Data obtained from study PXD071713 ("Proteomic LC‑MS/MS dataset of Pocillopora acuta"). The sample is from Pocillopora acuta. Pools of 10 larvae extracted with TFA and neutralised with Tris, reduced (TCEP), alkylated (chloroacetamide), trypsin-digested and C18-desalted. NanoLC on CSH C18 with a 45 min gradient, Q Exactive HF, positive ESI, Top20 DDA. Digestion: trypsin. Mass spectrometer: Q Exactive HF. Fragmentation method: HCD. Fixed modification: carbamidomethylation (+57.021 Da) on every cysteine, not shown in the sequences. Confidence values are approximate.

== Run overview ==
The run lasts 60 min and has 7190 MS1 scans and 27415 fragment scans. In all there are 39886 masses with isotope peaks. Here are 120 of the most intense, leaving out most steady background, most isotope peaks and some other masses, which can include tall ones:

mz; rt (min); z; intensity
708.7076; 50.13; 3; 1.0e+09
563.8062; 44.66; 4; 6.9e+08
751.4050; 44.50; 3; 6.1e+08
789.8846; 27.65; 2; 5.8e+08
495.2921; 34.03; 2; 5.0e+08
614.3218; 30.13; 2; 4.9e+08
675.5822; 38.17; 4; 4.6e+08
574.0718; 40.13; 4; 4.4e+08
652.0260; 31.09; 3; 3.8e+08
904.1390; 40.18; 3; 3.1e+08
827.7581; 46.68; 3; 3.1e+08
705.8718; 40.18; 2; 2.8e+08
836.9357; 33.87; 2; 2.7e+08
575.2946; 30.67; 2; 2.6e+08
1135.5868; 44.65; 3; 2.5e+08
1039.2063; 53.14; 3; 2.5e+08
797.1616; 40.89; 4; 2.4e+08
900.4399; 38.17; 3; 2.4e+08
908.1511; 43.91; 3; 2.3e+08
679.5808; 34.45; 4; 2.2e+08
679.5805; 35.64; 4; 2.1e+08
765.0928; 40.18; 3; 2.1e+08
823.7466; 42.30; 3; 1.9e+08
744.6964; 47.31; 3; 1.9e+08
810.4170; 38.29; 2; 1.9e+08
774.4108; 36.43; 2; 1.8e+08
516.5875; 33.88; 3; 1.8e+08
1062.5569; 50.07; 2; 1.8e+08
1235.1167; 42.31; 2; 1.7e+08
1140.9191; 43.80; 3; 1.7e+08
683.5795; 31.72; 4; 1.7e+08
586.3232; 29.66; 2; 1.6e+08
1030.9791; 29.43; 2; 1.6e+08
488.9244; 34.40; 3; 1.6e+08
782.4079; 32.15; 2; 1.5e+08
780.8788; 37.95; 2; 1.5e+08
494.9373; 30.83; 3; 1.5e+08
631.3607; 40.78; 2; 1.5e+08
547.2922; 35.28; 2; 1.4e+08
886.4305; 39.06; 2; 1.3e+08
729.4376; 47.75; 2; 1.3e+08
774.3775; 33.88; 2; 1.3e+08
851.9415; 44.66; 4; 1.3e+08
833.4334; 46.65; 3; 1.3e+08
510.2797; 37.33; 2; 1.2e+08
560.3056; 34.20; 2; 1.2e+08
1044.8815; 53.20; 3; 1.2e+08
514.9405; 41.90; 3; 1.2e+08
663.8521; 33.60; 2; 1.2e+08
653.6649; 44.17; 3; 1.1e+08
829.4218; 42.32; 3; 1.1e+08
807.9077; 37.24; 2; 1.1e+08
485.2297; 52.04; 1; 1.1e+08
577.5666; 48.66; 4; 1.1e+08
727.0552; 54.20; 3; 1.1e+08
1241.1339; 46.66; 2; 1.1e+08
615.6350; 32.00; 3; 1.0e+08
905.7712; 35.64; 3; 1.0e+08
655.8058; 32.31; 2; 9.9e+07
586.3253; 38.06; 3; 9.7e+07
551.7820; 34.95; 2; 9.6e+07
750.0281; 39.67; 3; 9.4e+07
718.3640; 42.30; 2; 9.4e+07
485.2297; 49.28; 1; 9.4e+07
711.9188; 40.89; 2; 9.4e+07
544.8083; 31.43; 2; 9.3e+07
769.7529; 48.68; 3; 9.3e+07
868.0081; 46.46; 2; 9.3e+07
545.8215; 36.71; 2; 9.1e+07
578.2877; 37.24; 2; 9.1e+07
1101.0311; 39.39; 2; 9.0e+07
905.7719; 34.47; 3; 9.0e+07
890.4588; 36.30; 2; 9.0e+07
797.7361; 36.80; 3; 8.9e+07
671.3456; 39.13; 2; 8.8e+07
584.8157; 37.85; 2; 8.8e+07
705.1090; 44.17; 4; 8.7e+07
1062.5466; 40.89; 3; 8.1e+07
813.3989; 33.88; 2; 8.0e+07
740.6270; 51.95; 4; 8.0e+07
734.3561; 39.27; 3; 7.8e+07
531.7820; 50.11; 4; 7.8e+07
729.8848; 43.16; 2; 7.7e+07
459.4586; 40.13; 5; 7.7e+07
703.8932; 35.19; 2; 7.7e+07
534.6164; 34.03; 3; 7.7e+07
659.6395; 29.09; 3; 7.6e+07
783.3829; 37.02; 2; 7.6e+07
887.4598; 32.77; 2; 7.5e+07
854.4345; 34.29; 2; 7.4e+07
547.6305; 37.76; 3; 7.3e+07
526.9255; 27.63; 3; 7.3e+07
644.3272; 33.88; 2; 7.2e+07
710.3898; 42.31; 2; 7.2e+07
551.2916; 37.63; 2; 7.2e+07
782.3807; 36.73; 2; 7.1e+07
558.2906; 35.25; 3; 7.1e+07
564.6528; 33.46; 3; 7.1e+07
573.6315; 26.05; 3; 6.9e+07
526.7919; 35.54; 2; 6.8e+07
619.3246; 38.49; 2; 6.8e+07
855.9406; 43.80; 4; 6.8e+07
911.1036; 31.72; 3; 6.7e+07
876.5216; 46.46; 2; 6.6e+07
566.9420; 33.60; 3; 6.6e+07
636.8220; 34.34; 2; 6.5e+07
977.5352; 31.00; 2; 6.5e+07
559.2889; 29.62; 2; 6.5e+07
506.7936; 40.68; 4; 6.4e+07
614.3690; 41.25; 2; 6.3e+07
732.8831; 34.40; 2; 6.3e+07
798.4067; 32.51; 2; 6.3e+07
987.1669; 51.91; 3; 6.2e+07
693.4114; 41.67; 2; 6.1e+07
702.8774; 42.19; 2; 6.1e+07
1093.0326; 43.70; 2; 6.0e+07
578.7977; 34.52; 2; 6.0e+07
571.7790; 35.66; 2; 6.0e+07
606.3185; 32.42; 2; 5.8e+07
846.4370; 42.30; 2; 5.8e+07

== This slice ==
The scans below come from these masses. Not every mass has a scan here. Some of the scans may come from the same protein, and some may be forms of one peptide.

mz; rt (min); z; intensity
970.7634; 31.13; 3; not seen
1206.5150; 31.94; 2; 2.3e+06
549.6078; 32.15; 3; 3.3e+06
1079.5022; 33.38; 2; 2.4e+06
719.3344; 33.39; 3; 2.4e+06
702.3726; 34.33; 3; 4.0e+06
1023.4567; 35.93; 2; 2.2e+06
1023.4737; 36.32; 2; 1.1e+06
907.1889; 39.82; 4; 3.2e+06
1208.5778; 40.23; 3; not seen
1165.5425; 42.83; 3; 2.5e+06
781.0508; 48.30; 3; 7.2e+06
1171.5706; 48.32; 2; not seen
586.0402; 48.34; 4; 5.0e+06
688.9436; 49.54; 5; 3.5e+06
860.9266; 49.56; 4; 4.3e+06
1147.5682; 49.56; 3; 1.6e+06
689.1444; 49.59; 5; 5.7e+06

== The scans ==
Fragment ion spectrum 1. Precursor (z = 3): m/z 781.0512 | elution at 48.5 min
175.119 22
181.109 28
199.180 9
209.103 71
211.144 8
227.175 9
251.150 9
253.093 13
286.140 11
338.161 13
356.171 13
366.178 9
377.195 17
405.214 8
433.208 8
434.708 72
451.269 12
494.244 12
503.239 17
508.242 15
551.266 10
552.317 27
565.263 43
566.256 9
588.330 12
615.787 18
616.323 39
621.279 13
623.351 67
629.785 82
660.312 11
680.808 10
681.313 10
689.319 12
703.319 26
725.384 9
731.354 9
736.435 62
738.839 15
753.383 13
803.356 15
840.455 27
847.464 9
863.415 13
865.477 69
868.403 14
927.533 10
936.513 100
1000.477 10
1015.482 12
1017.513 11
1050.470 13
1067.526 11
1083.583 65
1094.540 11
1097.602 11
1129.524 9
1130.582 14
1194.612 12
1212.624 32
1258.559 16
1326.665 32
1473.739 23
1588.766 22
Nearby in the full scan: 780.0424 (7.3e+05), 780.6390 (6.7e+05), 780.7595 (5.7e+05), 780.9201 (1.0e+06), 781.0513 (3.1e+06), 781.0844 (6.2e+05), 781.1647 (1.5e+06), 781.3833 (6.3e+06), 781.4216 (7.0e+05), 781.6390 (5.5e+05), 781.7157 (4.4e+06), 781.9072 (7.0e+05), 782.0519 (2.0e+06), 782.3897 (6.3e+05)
Top hit: HAFFLHDFNEFAELATYIR (confident, 99%)
From: Sushi, von Willebrand factor type A, EGF and pentraxin domain-containing protein 1 (pdam_00004327, A0A3M6T8D1, Pocillopora damicornis)
Fragment assignments: [(936.513, "y8+"), (629.785, "b10++"), (434.708, "b7++"), (209.103, "b2+"), (865.477, "y7+"), (623.351, "y5+"), (1083.583, "y9+"), (736.435, "y6+"), (565.263, "b9++"), (616.323, "b5+"), (1326.665, "y11+"), (1212.624, "y10+"), (181.109, "a2+"), (552.317, "y4+"), (703.319, "b11++"), (1473.739, "y12+"), (1588.766, "y13+"), (175.119, "y1+"), (503.239, "b4+"), (377.195, "b6++"), (1258.559, "b10+"), (738.839, "b12++"), (508.242, "b8++"), (803.356, "b13++"), (868.403, "b7+"), (253.093, "internal-HD"), (356.171, "b3+"), (338.161, "b3-H2O+"), (753.383, "b6+"), (863.415, "y14++"), (1194.612, "y10-H2O+"), (451.269, "y3+"), (588.330, "a5+"), (1015.482, "b8+"), (725.384, "a6+"), (366.178, "internal-LHD"), (1129.524, "b9+"), (251.150, "internal-LH"), (847.464, "y7-H2O+")]

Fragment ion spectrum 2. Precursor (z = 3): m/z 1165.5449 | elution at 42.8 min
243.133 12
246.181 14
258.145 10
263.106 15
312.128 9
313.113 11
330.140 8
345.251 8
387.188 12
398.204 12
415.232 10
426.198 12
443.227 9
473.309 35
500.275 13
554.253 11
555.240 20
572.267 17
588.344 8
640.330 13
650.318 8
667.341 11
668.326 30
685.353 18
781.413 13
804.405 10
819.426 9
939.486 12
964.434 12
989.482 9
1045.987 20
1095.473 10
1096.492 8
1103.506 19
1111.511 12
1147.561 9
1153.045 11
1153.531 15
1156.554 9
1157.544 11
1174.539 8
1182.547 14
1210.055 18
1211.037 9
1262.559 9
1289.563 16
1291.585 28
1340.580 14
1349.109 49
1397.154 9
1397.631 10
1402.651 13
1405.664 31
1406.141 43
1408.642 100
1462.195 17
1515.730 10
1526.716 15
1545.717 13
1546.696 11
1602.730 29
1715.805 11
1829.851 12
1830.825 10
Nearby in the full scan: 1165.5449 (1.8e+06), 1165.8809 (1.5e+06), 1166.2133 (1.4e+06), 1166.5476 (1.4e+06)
Top hit: ANSGLELIDYNVDNFNLGHPEAFCSEDGAVVK (confident, 99%)
From: Sushi, von Willebrand factor type A, EGF and pentraxin domain-containing protein 1 (pdam_00004327, A0A3M6T8D1, Pocillopora damicornis)
Fragment assignments: [(1408.642, "y13+"), (1349.109, "y24++"), (473.309, "y5+"), (1405.664, "y25++"), (668.326, "b7-NH3+"), (1602.730, "y15+"), (1291.585, "y23++"), (1045.987, "y19++"), (555.240, "b6-NH3+"), (1103.506, "y20++"), (685.353, "b7+"), (1210.055, "y22++"), (572.267, "b6+"), (1462.195, "y26++"), (1526.716, "y27++"), (1340.580, "y24-NH3++"), (246.181, "y2+"), (1182.547, "y11+"), (781.413, "b8-NH3+"), (1545.717, "y14+"), (1829.851, "y17+"), (426.198, "b5-NH3+"), (243.133, "internal-LE"), (964.434, "y9+"), (387.188, "internal-SGLE"), (1111.511, "y10+"), (554.253, "b6-H2O+"), (1715.805, "y16+"), (667.341, "b7-H2O+"), (313.113, "b4-NH3+"), (1153.045, "y21++"), (415.232, "a5+"), (258.145, "internal-SGL"), (804.405, "y8+"), (443.227, "b5+"), (312.128, "b4-H2O+"), (1397.154, "y25-NH3++"), (330.140, "b4+"), (345.251, "y3+"), (588.344, "y6+")]

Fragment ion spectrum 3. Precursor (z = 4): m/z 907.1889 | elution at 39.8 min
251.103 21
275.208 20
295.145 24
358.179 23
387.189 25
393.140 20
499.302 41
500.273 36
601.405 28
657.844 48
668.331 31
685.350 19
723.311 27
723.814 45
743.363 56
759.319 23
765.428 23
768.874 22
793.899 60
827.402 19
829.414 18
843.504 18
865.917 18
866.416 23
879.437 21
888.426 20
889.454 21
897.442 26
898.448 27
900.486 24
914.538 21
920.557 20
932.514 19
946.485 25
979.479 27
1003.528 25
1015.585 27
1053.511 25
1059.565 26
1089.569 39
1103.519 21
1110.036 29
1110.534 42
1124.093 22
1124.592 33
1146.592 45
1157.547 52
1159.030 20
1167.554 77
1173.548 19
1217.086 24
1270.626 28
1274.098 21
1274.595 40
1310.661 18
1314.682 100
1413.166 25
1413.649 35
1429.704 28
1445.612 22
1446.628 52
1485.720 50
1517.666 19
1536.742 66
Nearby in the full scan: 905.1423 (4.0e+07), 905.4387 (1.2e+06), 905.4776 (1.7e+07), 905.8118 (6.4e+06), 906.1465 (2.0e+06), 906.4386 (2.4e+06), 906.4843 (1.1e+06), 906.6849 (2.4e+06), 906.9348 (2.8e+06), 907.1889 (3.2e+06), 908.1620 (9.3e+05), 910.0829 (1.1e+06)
Top hit: ANSGLELIDYNVDNFNLGHPEAFCSEDGAVVKK at M+3 (leaning, 80%); alternatively ANSGLELIDYN(+0.98)VDNFNLGHPEAFCSEDGAVVKK at M+2 (doubtful, 10%)
From: Sushi, von Willebrand factor type A, EGF and pentraxin domain-containing protein 1 (pdam_00004327, A0A3M6T8D1, Pocillopora damicornis)
Fragment assignments (first sequence): [(1167.554, "y21++"), (1536.742, "y14+"), (1110.534, "y20++ M+1"), (1274.595, "y23++ M+1"), (668.331, "b7-NH3+"), (1110.036, "y20++"), (601.405, "y6+"), (979.479, "y18++"), (387.189, "internal-SGLE"), (1413.166, "y25++"), (1217.086, "y22++"), (866.416, "y16++ M+1"), (768.874, "y14++"), (1274.098, "y23++"), (393.140, "internal-DYN"), (1159.030, "y21-NH3++"), (275.208, "y2+"), (1173.548, "b11-NH3+"), (932.514, "y9+"), (685.350, "b7+"), (865.917, "y16++"), (1310.661, "y12+")]

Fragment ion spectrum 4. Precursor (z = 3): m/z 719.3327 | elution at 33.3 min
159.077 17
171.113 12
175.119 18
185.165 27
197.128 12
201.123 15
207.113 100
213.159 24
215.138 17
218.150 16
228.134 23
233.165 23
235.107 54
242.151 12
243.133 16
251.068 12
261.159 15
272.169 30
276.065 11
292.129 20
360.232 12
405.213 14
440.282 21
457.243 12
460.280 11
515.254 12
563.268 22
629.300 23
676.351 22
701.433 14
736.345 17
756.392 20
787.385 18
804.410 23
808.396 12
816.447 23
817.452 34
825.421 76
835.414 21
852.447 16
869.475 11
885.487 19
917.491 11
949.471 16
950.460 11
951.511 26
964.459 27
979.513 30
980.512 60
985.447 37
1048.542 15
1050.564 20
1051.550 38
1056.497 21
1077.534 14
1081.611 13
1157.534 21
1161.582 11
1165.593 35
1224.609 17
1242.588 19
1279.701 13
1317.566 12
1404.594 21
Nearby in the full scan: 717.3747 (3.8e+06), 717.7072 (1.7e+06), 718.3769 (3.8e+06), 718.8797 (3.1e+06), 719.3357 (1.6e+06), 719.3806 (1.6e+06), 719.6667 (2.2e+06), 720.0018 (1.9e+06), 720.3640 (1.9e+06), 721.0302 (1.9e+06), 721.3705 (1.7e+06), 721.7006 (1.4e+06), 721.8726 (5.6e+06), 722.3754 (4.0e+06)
Top hit: SFLGYALSCTACPVNSGHSK (confident, 99%)
From: Sushi, von Willebrand factor type A, EGF and pentraxin domain-containing protein 1 (pdam_00004327, A0A3M6T8D1, Pocillopora damicornis)
Fragment assignments: [(207.113, "a2+"), (825.421, "y8+"), (235.107, "b2+"), (985.447, "y9+"), (629.300, "y6+"), (1056.497, "y10+"), (1404.594, "y13+"), (1157.534, "y11+"), (292.129, "internal-GYA"), (405.213, "b4+"), (1317.566, "y12+"), (808.396, "y8-NH3+"), (515.254, "y5+")]

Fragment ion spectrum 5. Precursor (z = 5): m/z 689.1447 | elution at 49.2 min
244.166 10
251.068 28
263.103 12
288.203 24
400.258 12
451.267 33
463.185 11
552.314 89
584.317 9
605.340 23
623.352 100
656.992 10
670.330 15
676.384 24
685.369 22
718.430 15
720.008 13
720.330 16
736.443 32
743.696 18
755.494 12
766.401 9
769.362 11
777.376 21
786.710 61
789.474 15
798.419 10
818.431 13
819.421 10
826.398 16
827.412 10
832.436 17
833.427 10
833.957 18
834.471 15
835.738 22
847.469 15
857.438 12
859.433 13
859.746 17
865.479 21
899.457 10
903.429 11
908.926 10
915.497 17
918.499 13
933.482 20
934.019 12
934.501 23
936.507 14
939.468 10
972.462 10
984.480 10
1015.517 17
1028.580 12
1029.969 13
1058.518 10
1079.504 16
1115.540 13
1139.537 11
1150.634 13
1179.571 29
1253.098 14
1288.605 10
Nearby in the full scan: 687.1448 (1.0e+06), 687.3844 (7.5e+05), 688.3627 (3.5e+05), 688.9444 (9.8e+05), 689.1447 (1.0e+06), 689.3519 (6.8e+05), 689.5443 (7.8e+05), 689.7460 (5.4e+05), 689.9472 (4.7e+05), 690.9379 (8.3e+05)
Top hit: SLVDQNSIDKHAFFLHDFNEFAELATYIR at M+1 (fairly confident, 90%)
From: Sushi, von Willebrand factor type A, EGF and pentraxin domain-containing protein 1 (pdam_00004327, A0A3M6T8D1, Pocillopora damicornis)
Fragment assignments: [(623.352, "y5+"), (552.314, "y4+"), (786.710, "b20+++"), (451.267, "y3+"), (736.443, "y6+"), (1179.571, "b20++"), (288.203, "y2+"), (605.340, "y5-H2O+"), (835.738, "b21+++"), (865.479, "y7+"), (743.696, "b19+++"), (847.469, "y7-H2O+"), (718.430, "y6-H2O+"), (1253.098, "b21++"), (936.507, "y8+"), (918.499, "y8-H2O+"), (263.103, "internal-DF"), (857.438, "b8+"), (1288.605, "b22++"), (1058.518, "y17-NH3++"), (972.462, "b9+"), (984.480, "b17++")]

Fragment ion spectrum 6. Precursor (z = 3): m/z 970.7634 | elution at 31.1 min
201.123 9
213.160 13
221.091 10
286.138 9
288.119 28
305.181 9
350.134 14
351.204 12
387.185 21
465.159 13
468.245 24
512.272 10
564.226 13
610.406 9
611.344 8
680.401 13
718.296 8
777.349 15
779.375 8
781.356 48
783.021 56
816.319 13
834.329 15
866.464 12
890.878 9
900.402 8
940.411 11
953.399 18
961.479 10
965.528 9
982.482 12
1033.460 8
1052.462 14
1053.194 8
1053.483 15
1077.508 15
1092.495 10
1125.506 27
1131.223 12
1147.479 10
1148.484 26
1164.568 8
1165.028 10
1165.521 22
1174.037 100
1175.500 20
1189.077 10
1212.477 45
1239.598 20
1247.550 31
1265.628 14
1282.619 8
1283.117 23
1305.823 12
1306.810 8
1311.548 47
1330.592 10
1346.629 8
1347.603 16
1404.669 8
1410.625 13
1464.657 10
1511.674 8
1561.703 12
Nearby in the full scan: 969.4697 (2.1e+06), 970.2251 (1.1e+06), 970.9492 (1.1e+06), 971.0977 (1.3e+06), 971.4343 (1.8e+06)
Top hit: VDYGEPPSGTCTDEHGNEVADLVYGTK (fairly confident, 90%)
From: Sushi, von Willebrand factor type A, EGF and pentraxin domain-containing protein 1 (pdam_00004327, A0A3M6T8D1, Pocillopora damicornis)
Fragment assignments: [(1174.037, "y22++"), (1125.506, "y21++"), (468.245, "y4+"), (1165.521, "y22-NH3++"), (1265.628, "y12+"), (350.134, "internal-YGE"), (564.226, "b5+"), (465.159, "internal-DYGE"), (680.401, "y6+"), (866.464, "y8+"), (1165.028, "y22-H2O++"), (286.138, "internal-VAD"), (965.528, "y9+"), (305.181, "y3+"), (1033.460, "y19++")]

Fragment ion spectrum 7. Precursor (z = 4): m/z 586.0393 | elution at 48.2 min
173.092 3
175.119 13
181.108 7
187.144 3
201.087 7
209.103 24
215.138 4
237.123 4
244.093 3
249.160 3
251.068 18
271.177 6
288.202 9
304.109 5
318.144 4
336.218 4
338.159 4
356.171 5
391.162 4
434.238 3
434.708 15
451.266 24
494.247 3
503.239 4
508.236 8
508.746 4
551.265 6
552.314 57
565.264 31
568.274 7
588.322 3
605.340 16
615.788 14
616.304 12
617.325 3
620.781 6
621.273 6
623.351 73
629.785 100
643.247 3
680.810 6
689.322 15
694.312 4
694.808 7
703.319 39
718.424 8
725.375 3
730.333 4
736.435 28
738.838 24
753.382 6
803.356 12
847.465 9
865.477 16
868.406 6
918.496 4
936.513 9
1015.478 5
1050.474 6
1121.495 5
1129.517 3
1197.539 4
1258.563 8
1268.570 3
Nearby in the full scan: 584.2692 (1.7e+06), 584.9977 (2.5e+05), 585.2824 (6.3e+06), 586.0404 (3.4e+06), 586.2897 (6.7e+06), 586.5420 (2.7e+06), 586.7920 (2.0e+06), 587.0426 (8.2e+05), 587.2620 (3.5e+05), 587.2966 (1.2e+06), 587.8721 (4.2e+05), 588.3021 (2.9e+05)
The same neutral mass as scan 1, at another charge and at about the same time. The peaks in common include scan 1's b13++, y1+, y3+, y4+, y5+, y6+, y7+ and y8+.
Top hit: HAFFLHDFNEFAELATYIR (confident, 99%)
From: Sushi, von Willebrand factor type A, EGF and pentraxin domain-containing protein 1 (pdam_00004327, A0A3M6T8D1, Pocillopora damicornis)
Fragment assignments: [(629.785, "b10++"), (623.351, "y5+"), (552.314, "y4+"), (703.319, "b11++"), (565.264, "b9++"), (736.435, "y6+"), (451.266, "y3+"), (738.838, "b12++"), (209.103, "b2+"), (605.340, "y5-H2O+"), (865.477, "y7+"), (434.708, "b7++"), (175.119, "y1+"), (803.356, "b13++"), (847.465, "y7-H2O+"), (936.513, "y8+"), (288.202, "y2+"), (718.424, "y6-H2O+"), (1258.563, "b10+"), (201.087, "internal-AE"), (694.808, "b11-NH3++"), (181.108, "a2+"), (620.781, "b10-H2O++"), (868.406, "b7+"), (621.273, "b10-NH3++"), (753.382, "b6+"), (271.177, "y2-NH3+"), (1015.478, "b8+"), (356.171, "b3+"), (694.312, "b11-H2O++"), (503.239, "b4+"), (391.162, "internal-FNE"), (338.159, "b3-H2O+"), (918.496, "y8-H2O+"), (434.238, "y3-NH3+"), (1129.517, "b9+"), (244.093, "internal-NE"), (173.092, "internal-AT")]

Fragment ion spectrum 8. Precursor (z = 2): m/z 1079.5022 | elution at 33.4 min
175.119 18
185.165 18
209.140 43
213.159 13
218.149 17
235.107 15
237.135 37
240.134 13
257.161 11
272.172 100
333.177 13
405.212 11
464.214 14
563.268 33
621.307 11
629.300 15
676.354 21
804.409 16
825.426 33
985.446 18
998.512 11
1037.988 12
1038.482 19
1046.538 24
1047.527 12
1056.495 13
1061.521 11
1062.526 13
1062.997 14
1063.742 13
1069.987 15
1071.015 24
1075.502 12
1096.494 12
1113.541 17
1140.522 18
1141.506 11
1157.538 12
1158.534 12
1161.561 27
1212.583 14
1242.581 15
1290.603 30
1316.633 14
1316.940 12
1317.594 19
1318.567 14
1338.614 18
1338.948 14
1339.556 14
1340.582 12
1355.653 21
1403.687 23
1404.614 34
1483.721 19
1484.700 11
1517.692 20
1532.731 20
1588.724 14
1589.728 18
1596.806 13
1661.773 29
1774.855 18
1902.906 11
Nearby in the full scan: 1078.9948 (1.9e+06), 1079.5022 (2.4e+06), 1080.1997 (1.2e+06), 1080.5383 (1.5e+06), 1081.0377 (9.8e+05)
Top hit: SFLGYALSCTACPVNSGHSK at M+2 (confident, 99%)
From: Sushi, von Willebrand factor type A, EGF and pentraxin domain-containing protein 1 (pdam_00004327, A0A3M6T8D1, Pocillopora damicornis)
Fragment assignments: [(1404.614, "y13+"), (825.426, "y8+"), (1517.692, "y14+"), (1038.482, "y10-H2O+"), (1140.522, "y11-NH3+"), (1589.728, "y15+ M+1"), (985.446, "y9+"), (629.300, "y6+"), (1069.987, "p-NH3++"), (235.107, "b2+"), (1588.724, "y15+"), (1056.495, "y10+"), (1158.534, "y11+ M+1"), (1157.538, "y11+"), (405.212, "b4+"), (621.307, "b6-H2O+")]

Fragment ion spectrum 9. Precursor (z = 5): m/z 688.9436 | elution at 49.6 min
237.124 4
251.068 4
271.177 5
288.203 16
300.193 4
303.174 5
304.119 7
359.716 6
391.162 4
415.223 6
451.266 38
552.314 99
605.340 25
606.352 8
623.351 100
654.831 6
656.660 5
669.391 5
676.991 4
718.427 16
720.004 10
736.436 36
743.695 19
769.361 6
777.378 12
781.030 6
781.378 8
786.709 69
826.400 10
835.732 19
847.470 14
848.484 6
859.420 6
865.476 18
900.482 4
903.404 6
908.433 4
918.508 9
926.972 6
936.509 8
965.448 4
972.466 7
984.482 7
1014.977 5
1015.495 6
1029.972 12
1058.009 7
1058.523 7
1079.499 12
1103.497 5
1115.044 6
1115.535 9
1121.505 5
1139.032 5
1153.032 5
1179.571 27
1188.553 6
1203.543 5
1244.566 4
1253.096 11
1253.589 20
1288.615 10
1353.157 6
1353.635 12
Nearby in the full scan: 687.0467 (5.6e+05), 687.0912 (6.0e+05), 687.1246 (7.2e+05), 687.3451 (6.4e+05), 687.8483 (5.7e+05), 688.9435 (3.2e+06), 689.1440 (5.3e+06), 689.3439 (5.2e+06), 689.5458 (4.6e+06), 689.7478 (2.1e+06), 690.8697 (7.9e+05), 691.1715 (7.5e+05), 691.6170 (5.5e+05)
Relative to scan 1, the neutral mass is about 1099.55 Da heavier. The peaks in common include that scan's y3+, y4+, y5+, y6+, y7+ and y8+. Shifted by that mass, divided by the ion's charge: that scan's b6++ to 926.972 (b16++ here), b7++ to 984.482 (b17++ here), b8++ to 1058.009 (b18++ here), b9++ to 1115.044 (b19++ here), b10++ to 1179.571 (b20++ here).
Top hit: SLVDQNSIDKHAFFLHDFNEFAELATYIR (confident, 99%)
From: Sushi, von Willebrand factor type A, EGF and pentraxin domain-containing protein 1 (pdam_00004327, A0A3M6T8D1, Pocillopora damicornis)
Fragment assignments: [(623.351, "y5+"), (552.314, "y4+"), (786.709, "b20+++"), (451.266, "y3+"), (736.436, "y6+"), (1179.571, "b20++"), (605.340, "y5-H2O+"), (1253.589, "b21++ M+1"), (743.695, "b19+++"), (835.732, "b21+++"), (865.476, "y7+"), (288.203, "y2+"), (718.427, "y6-H2O+"), (847.470, "y7-H2O+"), (1253.096, "b21++"), (1288.615, "b22++"), (918.508, "y8-H2O+"), (936.509, "y8+"), (1058.009, "b18++"), (1058.523, "y17-NH3++"), (984.482, "b17++"), (972.466, "b9+"), (359.716, "y6-H2O++"), (926.972, "b16++"), (1115.044, "b19++"), (654.831, "b12++"), (415.223, "b4+"), (859.420, "b22+++"), (656.660, "b17+++"), (303.174, "y5-H2O++"), (271.177, "y2-NH3+"), (300.193, "b3+"), (391.162, "internal-FNE")]

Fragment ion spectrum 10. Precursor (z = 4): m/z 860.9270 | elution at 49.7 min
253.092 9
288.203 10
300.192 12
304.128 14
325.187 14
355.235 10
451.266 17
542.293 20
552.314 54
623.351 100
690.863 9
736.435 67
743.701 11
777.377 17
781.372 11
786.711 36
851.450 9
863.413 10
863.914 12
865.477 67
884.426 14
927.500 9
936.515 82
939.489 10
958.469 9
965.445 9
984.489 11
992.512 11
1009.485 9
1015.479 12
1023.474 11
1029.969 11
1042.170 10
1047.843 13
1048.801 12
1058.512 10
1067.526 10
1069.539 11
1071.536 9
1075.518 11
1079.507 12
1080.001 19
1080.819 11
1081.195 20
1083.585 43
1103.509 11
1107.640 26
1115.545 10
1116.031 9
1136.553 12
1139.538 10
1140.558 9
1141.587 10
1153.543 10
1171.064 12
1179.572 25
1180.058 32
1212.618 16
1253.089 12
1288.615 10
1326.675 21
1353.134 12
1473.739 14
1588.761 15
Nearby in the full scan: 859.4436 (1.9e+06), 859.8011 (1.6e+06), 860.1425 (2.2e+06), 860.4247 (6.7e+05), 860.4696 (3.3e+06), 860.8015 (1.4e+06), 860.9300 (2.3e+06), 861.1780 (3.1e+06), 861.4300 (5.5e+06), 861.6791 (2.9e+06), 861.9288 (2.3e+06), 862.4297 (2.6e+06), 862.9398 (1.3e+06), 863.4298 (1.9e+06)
The same neutral mass as scan 9, at another charge and at about the same time. Shared peaks include scan 9's b22++, y2+, y3+, y4+, y5+, y6+, y7+ and y8+.
Top hit: SLVDQNSIDKHAFFLHDFNEFAELATYIR (confident, 99%)
From: Sushi, von Willebrand factor type A, EGF and pentraxin domain-containing protein 1 (pdam_00004327, A0A3M6T8D1, Pocillopora damicornis)
Fragment assignments: [(623.351, "y5+"), (936.515, "y8+"), (865.477, "y7+"), (736.435, "y6+"), (552.314, "y4+"), (1083.585, "y9+"), (786.711, "b20+++"), (1179.572, "b20++"), (1326.675, "y11+"), (542.293, "y9++"), (451.266, "y3+"), (1212.618, "y10+"), (1588.761, "y13+"), (1473.739, "y12+"), (1047.843, "y26+++"), (1253.089, "b21++"), (1353.134, "b23++"), (1171.064, "y19++"), (300.192, "b3+"), (863.914, "y14++ M+1"), (743.701, "b19+++"), (984.489, "b17++"), (863.413, "y14++"), (1288.615, "b22++"), (1058.512, "y17-NH3++"), (288.203, "y2+"), (253.092, "internal-HD")]

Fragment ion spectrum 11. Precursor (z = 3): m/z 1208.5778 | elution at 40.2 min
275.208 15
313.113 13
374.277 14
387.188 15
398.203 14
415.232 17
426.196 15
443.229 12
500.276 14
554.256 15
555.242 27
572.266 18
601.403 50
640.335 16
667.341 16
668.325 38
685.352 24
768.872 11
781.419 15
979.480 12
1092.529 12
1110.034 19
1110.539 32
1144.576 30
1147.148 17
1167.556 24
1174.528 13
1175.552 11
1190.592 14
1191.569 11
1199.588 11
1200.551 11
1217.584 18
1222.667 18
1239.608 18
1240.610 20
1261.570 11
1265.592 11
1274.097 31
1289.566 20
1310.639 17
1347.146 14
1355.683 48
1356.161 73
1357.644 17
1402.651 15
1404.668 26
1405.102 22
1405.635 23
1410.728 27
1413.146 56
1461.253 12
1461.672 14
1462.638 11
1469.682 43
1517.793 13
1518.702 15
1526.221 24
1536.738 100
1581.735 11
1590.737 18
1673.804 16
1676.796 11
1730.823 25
Top hit: ANSGLELIDYNVDNFNLGHPEAFCSEDGAVVKK at M+1 (confident, 99%)
From: Sushi, von Willebrand factor type A, EGF and pentraxin domain-containing protein 1 (pdam_00004327, A0A3M6T8D1, Pocillopora damicornis)
Fragment assignments: [(1536.738, "y14+"), (1413.146, "y25++"), (601.403, "y6+"), (1469.682, "y26++"), (668.325, "b7-NH3+"), (1110.539, "y20++ M+1"), (1274.097, "y23++"), (555.242, "b6-NH3+"), (1404.668, "b13+"), (1730.823, "y16+"), (1167.556, "y21++"), (685.352, "b7+"), (1526.221, "y27++"), (1240.610, "y11+ M+1"), (1110.034, "y20++"), (572.266, "b6+"), (1590.737, "y28++"), (1239.608, "y11+"), (1310.639, "y12+"), (415.232, "a5+"), (667.341, "b7-H2O+"), (1673.804, "y15+"), (1518.702, "b14+"), (554.256, "b6-H2O+"), (275.208, "y2+"), (387.188, "internal-SGLE"), (781.419, "b8-NH3+"), (426.196, "b5-NH3+"), (374.277, "y3+"), (313.113, "b4-NH3+"), (1092.529, "y10+"), (979.480, "y18++"), (443.229, "b5+"), (1265.592, "y23-NH3++"), (768.872, "y14++"), (1581.735, "y28-H2O++")]

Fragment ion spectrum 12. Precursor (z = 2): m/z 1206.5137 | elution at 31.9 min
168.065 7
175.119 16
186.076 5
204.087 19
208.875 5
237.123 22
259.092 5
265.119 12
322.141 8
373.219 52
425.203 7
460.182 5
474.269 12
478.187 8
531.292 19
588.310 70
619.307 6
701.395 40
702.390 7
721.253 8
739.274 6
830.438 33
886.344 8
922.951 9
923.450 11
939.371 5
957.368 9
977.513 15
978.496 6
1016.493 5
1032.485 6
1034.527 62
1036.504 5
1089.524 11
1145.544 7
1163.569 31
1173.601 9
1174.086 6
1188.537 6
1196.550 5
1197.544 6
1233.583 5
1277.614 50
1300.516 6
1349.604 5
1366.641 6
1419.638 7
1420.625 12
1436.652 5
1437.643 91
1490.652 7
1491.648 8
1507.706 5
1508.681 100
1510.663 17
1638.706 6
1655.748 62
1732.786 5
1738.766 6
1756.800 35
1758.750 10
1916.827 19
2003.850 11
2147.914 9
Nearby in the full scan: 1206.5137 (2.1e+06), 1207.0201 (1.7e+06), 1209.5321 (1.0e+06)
Top hit: TYGSSCTFACNEGFELGGTPTR (confident, 99%)
From: Sushi, von Willebrand factor type A, EGF and pentraxin domain-containing protein 1 (pdam_00004327, A0A3M6T8D1, Pocillopora damicornis)
Fragment assignments: [(1508.681, "y14+"), (1437.643, "y13+"), (588.310, "y6+"), (1655.748, "y15+"), (1034.527, "y10+"), (373.219, "y3+"), (1277.614, "y12+"), (701.395, "y7+"), (1756.800, "y16+"), (830.438, "y8+"), (1163.569, "y11+"), (237.123, "a2+"), (1916.827, "y17+"), (531.292, "y5+"), (175.119, "y1+"), (977.513, "y9+"), (265.119, "b2+"), (1420.625, "y13-NH3+"), (474.269, "y4+"), (2003.850, "y18+"), (2147.914, "y20+"), (1491.648, "y14-NH3+"), (886.344, "b8-H2O+"), (322.141, "b3+"), (1419.638, "y13-H2O+"), (739.274, "b7-H2O+")]

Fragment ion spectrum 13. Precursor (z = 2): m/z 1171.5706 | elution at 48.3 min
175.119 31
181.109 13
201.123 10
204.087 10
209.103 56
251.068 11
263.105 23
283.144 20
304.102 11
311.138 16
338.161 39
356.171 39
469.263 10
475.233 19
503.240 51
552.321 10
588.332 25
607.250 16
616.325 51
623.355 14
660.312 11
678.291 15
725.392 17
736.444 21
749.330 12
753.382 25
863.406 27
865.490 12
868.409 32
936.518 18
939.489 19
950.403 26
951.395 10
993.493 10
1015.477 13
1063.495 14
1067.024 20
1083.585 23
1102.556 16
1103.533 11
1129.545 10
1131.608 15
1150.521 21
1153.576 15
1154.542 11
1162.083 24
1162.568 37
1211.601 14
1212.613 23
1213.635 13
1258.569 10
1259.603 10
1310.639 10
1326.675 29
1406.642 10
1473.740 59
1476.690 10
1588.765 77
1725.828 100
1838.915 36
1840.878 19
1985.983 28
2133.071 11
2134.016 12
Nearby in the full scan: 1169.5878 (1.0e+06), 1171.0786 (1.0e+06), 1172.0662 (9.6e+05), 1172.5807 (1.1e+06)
Top hit: HAFFLHDFNEFAELATYIR at M+1 (confident, 99%)
From: Sushi, von Willebrand factor type A, EGF and pentraxin domain-containing protein 1 (pdam_00004327, A0A3M6T8D1, Pocillopora damicornis)
Fragment assignments: [(1725.828, "y14+"), (1588.765, "y13+"), (1473.740, "y12+"), (209.103, "b2+"), (616.325, "b5+"), (503.240, "b4+"), (356.171, "b3+"), (338.161, "b3-H2O+"), (1162.568, "p-NH3++"), (1838.915, "y15+"), (868.409, "b7+"), (175.119, "y1+"), (1326.675, "y11+"), (1985.983, "y16+"), (863.406, "y14++"), (753.382, "b6+"), (588.332, "a5+"), (1162.083, "p-H2O++"), (1212.613, "y10+"), (263.105, "internal-DF"), (1083.585, "y9+"), (736.444, "y6+"), (1067.024, "y17++"), (936.518, "y8+"), (725.392, "a6+"), (1102.556, "y18++"), (623.355, "y5+"), (181.109, "a2+"), (1015.477, "b8+"), (865.490, "y7+"), (2133.071, "y17+"), (552.321, "y4+"), (1258.569, "b10+"), (993.493, "y16++"), (1476.690, "b12+")]

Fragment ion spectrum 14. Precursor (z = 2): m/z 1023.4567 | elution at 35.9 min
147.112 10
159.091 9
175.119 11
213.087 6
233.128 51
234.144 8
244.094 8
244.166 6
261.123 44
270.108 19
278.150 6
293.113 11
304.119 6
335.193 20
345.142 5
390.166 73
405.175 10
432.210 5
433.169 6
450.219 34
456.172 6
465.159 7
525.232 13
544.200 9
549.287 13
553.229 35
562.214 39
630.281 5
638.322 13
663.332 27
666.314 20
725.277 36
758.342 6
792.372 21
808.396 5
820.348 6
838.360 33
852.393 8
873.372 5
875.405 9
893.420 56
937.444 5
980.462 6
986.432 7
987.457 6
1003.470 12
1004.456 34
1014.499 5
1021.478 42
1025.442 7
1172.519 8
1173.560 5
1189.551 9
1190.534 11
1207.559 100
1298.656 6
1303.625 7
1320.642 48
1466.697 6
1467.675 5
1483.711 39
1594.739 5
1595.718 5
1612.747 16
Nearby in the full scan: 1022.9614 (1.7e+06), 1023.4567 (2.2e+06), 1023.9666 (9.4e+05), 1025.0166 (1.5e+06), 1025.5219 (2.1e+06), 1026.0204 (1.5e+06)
Top hit: GDPYEYLWQTENVDTSK at M+1 (confident, 99%)
From: Sushi, von Willebrand factor type A, EGF and pentraxin domain-containing protein 1 (pdam_00004327, A0A3M6T8D1, Pocillopora damicornis)
Fragment assignments: [(1207.559, "y10+"), (390.166, "internal-PYE"), (893.420, "y8+"), (233.128, "internal-PY-CO"), (1320.642, "y11+"), (261.123, "internal-PY"), (1021.478, "y9+"), (562.214, "b5+"), (1483.711, "y12+"), (725.277, "b6+"), (553.229, "internal-PYEY"), (1004.456, "y9-NH3+"), (450.219, "y4+"), (838.360, "b7+"), (663.332, "y6+"), (792.372, "y7+"), (335.193, "y3+"), (666.314, "internal-PYEYL"), (270.108, "b3+"), (1612.747, "y13+"), (549.287, "y5+"), (1003.470, "y9-H2O+"), (293.113, "internal-YE"), (1190.534, "y10-NH3+"), (147.112, "y1+"), (405.175, "a4+"), (1189.551, "y10-H2O+"), (875.405, "y8-H2O+"), (159.091, "imm. W"), (544.200, "b5-H2O+"), (234.144, "y2+"), (852.393, "internal-PYEYLW"), (244.094, "internal-EN"), (1303.625, "y11-NH3+"), (433.169, "b4+"), (213.087, "internal-DP"), (820.348, "b7-H2O+"), (345.142, "internal-TEN"), (1594.739, "y13-H2O+"), (432.210, "y4-H2O+")]

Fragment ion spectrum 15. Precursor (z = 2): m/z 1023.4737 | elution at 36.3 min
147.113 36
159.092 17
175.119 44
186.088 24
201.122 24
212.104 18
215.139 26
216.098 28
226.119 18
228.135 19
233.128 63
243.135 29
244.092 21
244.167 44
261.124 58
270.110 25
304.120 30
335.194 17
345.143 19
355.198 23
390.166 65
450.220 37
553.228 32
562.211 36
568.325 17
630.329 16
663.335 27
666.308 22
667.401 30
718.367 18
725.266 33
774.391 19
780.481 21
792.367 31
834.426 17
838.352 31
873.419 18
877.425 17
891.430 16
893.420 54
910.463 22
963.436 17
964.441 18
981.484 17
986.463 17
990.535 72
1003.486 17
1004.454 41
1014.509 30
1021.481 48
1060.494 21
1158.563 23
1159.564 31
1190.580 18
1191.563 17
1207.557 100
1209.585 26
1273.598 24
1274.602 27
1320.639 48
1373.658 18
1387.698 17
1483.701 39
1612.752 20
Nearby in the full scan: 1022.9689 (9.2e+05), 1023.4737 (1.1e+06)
Top hit: GDPYEYLWQTENVDTSK at M+1 (fairly confident, 90%)
From: Sushi, von Willebrand factor type A, EGF and pentraxin domain-containing protein 1 (pdam_00004327, A0A3M6T8D1, Pocillopora damicornis)
Fragment assignments: [(1207.557, "y10+"), (390.166, "internal-PYE"), (893.420, "y8+"), (1320.639, "y11+"), (1021.481, "y9+"), (1004.454, "y9-NH3+"), (1483.701, "y12+"), (450.220, "y4+"), (147.113, "y1+"), (562.211, "b5+"), (725.266, "b6+"), (553.228, "internal-PYEY"), (792.367, "y7+"), (838.352, "b7+"), (663.335, "y6+"), (270.110, "b3+"), (666.308, "internal-PYEYL"), (1612.752, "y13+"), (345.143, "internal-TEN"), (159.092, "imm. W"), (1003.486, "y9-H2O+"), (335.194, "y3+")]

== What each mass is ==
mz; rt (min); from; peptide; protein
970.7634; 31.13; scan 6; VDYGEPPSGTCTDEHGNEVADLVYGTK; Sushi, von Willebrand factor type A, EGF and pentraxin domain-containing protein 1 (A0A3M6T8D1)
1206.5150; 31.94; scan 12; TYGSSCTFACNEGFELGGTPTR; Sushi, von Willebrand factor type A, EGF and pentraxin domain-containing protein 1 (A0A3M6T8D1)
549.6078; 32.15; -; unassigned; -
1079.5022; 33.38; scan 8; SFLGYALSCTACPVNSGHSK at M+2; Sushi, von Willebrand factor type A, EGF and pentraxin domain-containing protein 1 (A0A3M6T8D1)
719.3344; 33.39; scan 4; SFLGYALSCTACPVNSGHSK; Sushi, von Willebrand factor type A, EGF and pentraxin domain-containing protein 1 (A0A3M6T8D1)
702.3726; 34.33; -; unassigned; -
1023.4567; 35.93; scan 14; GDPYEYLWQTENVDTSK at M+1; Sushi, von Willebrand factor type A, EGF and pentraxin domain-containing protein 1 (A0A3M6T8D1)
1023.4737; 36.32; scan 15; GDPYEYLWQTENVDTSK at M+1; Sushi, von Willebrand factor type A, EGF and pentraxin domain-containing protein 1 (A0A3M6T8D1)
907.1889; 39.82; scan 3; ANSGLELIDYNVDNFNLGHPEAFCSEDGAVVKK at M+3 (uncertain); Sushi, von Willebrand factor type A, EGF and pentraxin domain-containing protein 1 (A0A3M6T8D1)
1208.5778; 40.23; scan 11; ANSGLELIDYNVDNFNLGHPEAFCSEDGAVVKK at M+1; Sushi, von Willebrand factor type A, EGF and pentraxin domain-containing protein 1 (A0A3M6T8D1)
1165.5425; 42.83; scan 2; ANSGLELIDYNVDNFNLGHPEAFCSEDGAVVK; Sushi, von Willebrand factor type A, EGF and pentraxin domain-containing protein 1 (A0A3M6T8D1)
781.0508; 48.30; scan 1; HAFFLHDFNEFAELATYIR; Sushi, von Willebrand factor type A, EGF and pentraxin domain-containing protein 1 (A0A3M6T8D1)
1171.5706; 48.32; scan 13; HAFFLHDFNEFAELATYIR at M+1; Sushi, von Willebrand factor type A, EGF and pentraxin domain-containing protein 1 (A0A3M6T8D1)
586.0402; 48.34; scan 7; HAFFLHDFNEFAELATYIR; Sushi, von Willebrand factor type A, EGF and pentraxin domain-containing protein 1 (A0A3M6T8D1)
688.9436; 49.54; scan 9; SLVDQNSIDKHAFFLHDFNEFAELATYIR; Sushi, von Willebrand factor type A, EGF and pentraxin domain-containing protein 1 (A0A3M6T8D1)
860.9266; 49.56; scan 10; SLVDQNSIDKHAFFLHDFNEFAELATYIR; Sushi, von Willebrand factor type A, EGF and pentraxin domain-containing protein 1 (A0A3M6T8D1)
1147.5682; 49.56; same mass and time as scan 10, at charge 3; SLVDQNSIDKHAFFLHDFNEFAELATYIR; Sushi, von Willebrand factor type A, EGF and pentraxin domain-containing protein 1 (A0A3M6T8D1)
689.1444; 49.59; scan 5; SLVDQNSIDKHAFFLHDFNEFAELATYIR at M+1; Sushi, von Willebrand factor type A, EGF and pentraxin domain-containing protein 1 (A0A3M6T8D1)

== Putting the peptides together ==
- Scans 1, 2, 3, 4, 5, 6, 7, 8, 9, 10, 11, 12, 13, 14 and 15: 8 peptides of Sushi, von Willebrand factor type A, EGF and pentraxin domain-containing protein 1 (pdam_00004327, A0A3M6T8D1, Pocillopora damicornis). These scans cover residues 208-253, 300-319, 367-388, 417-443 and 893-925 of its 2585 residues.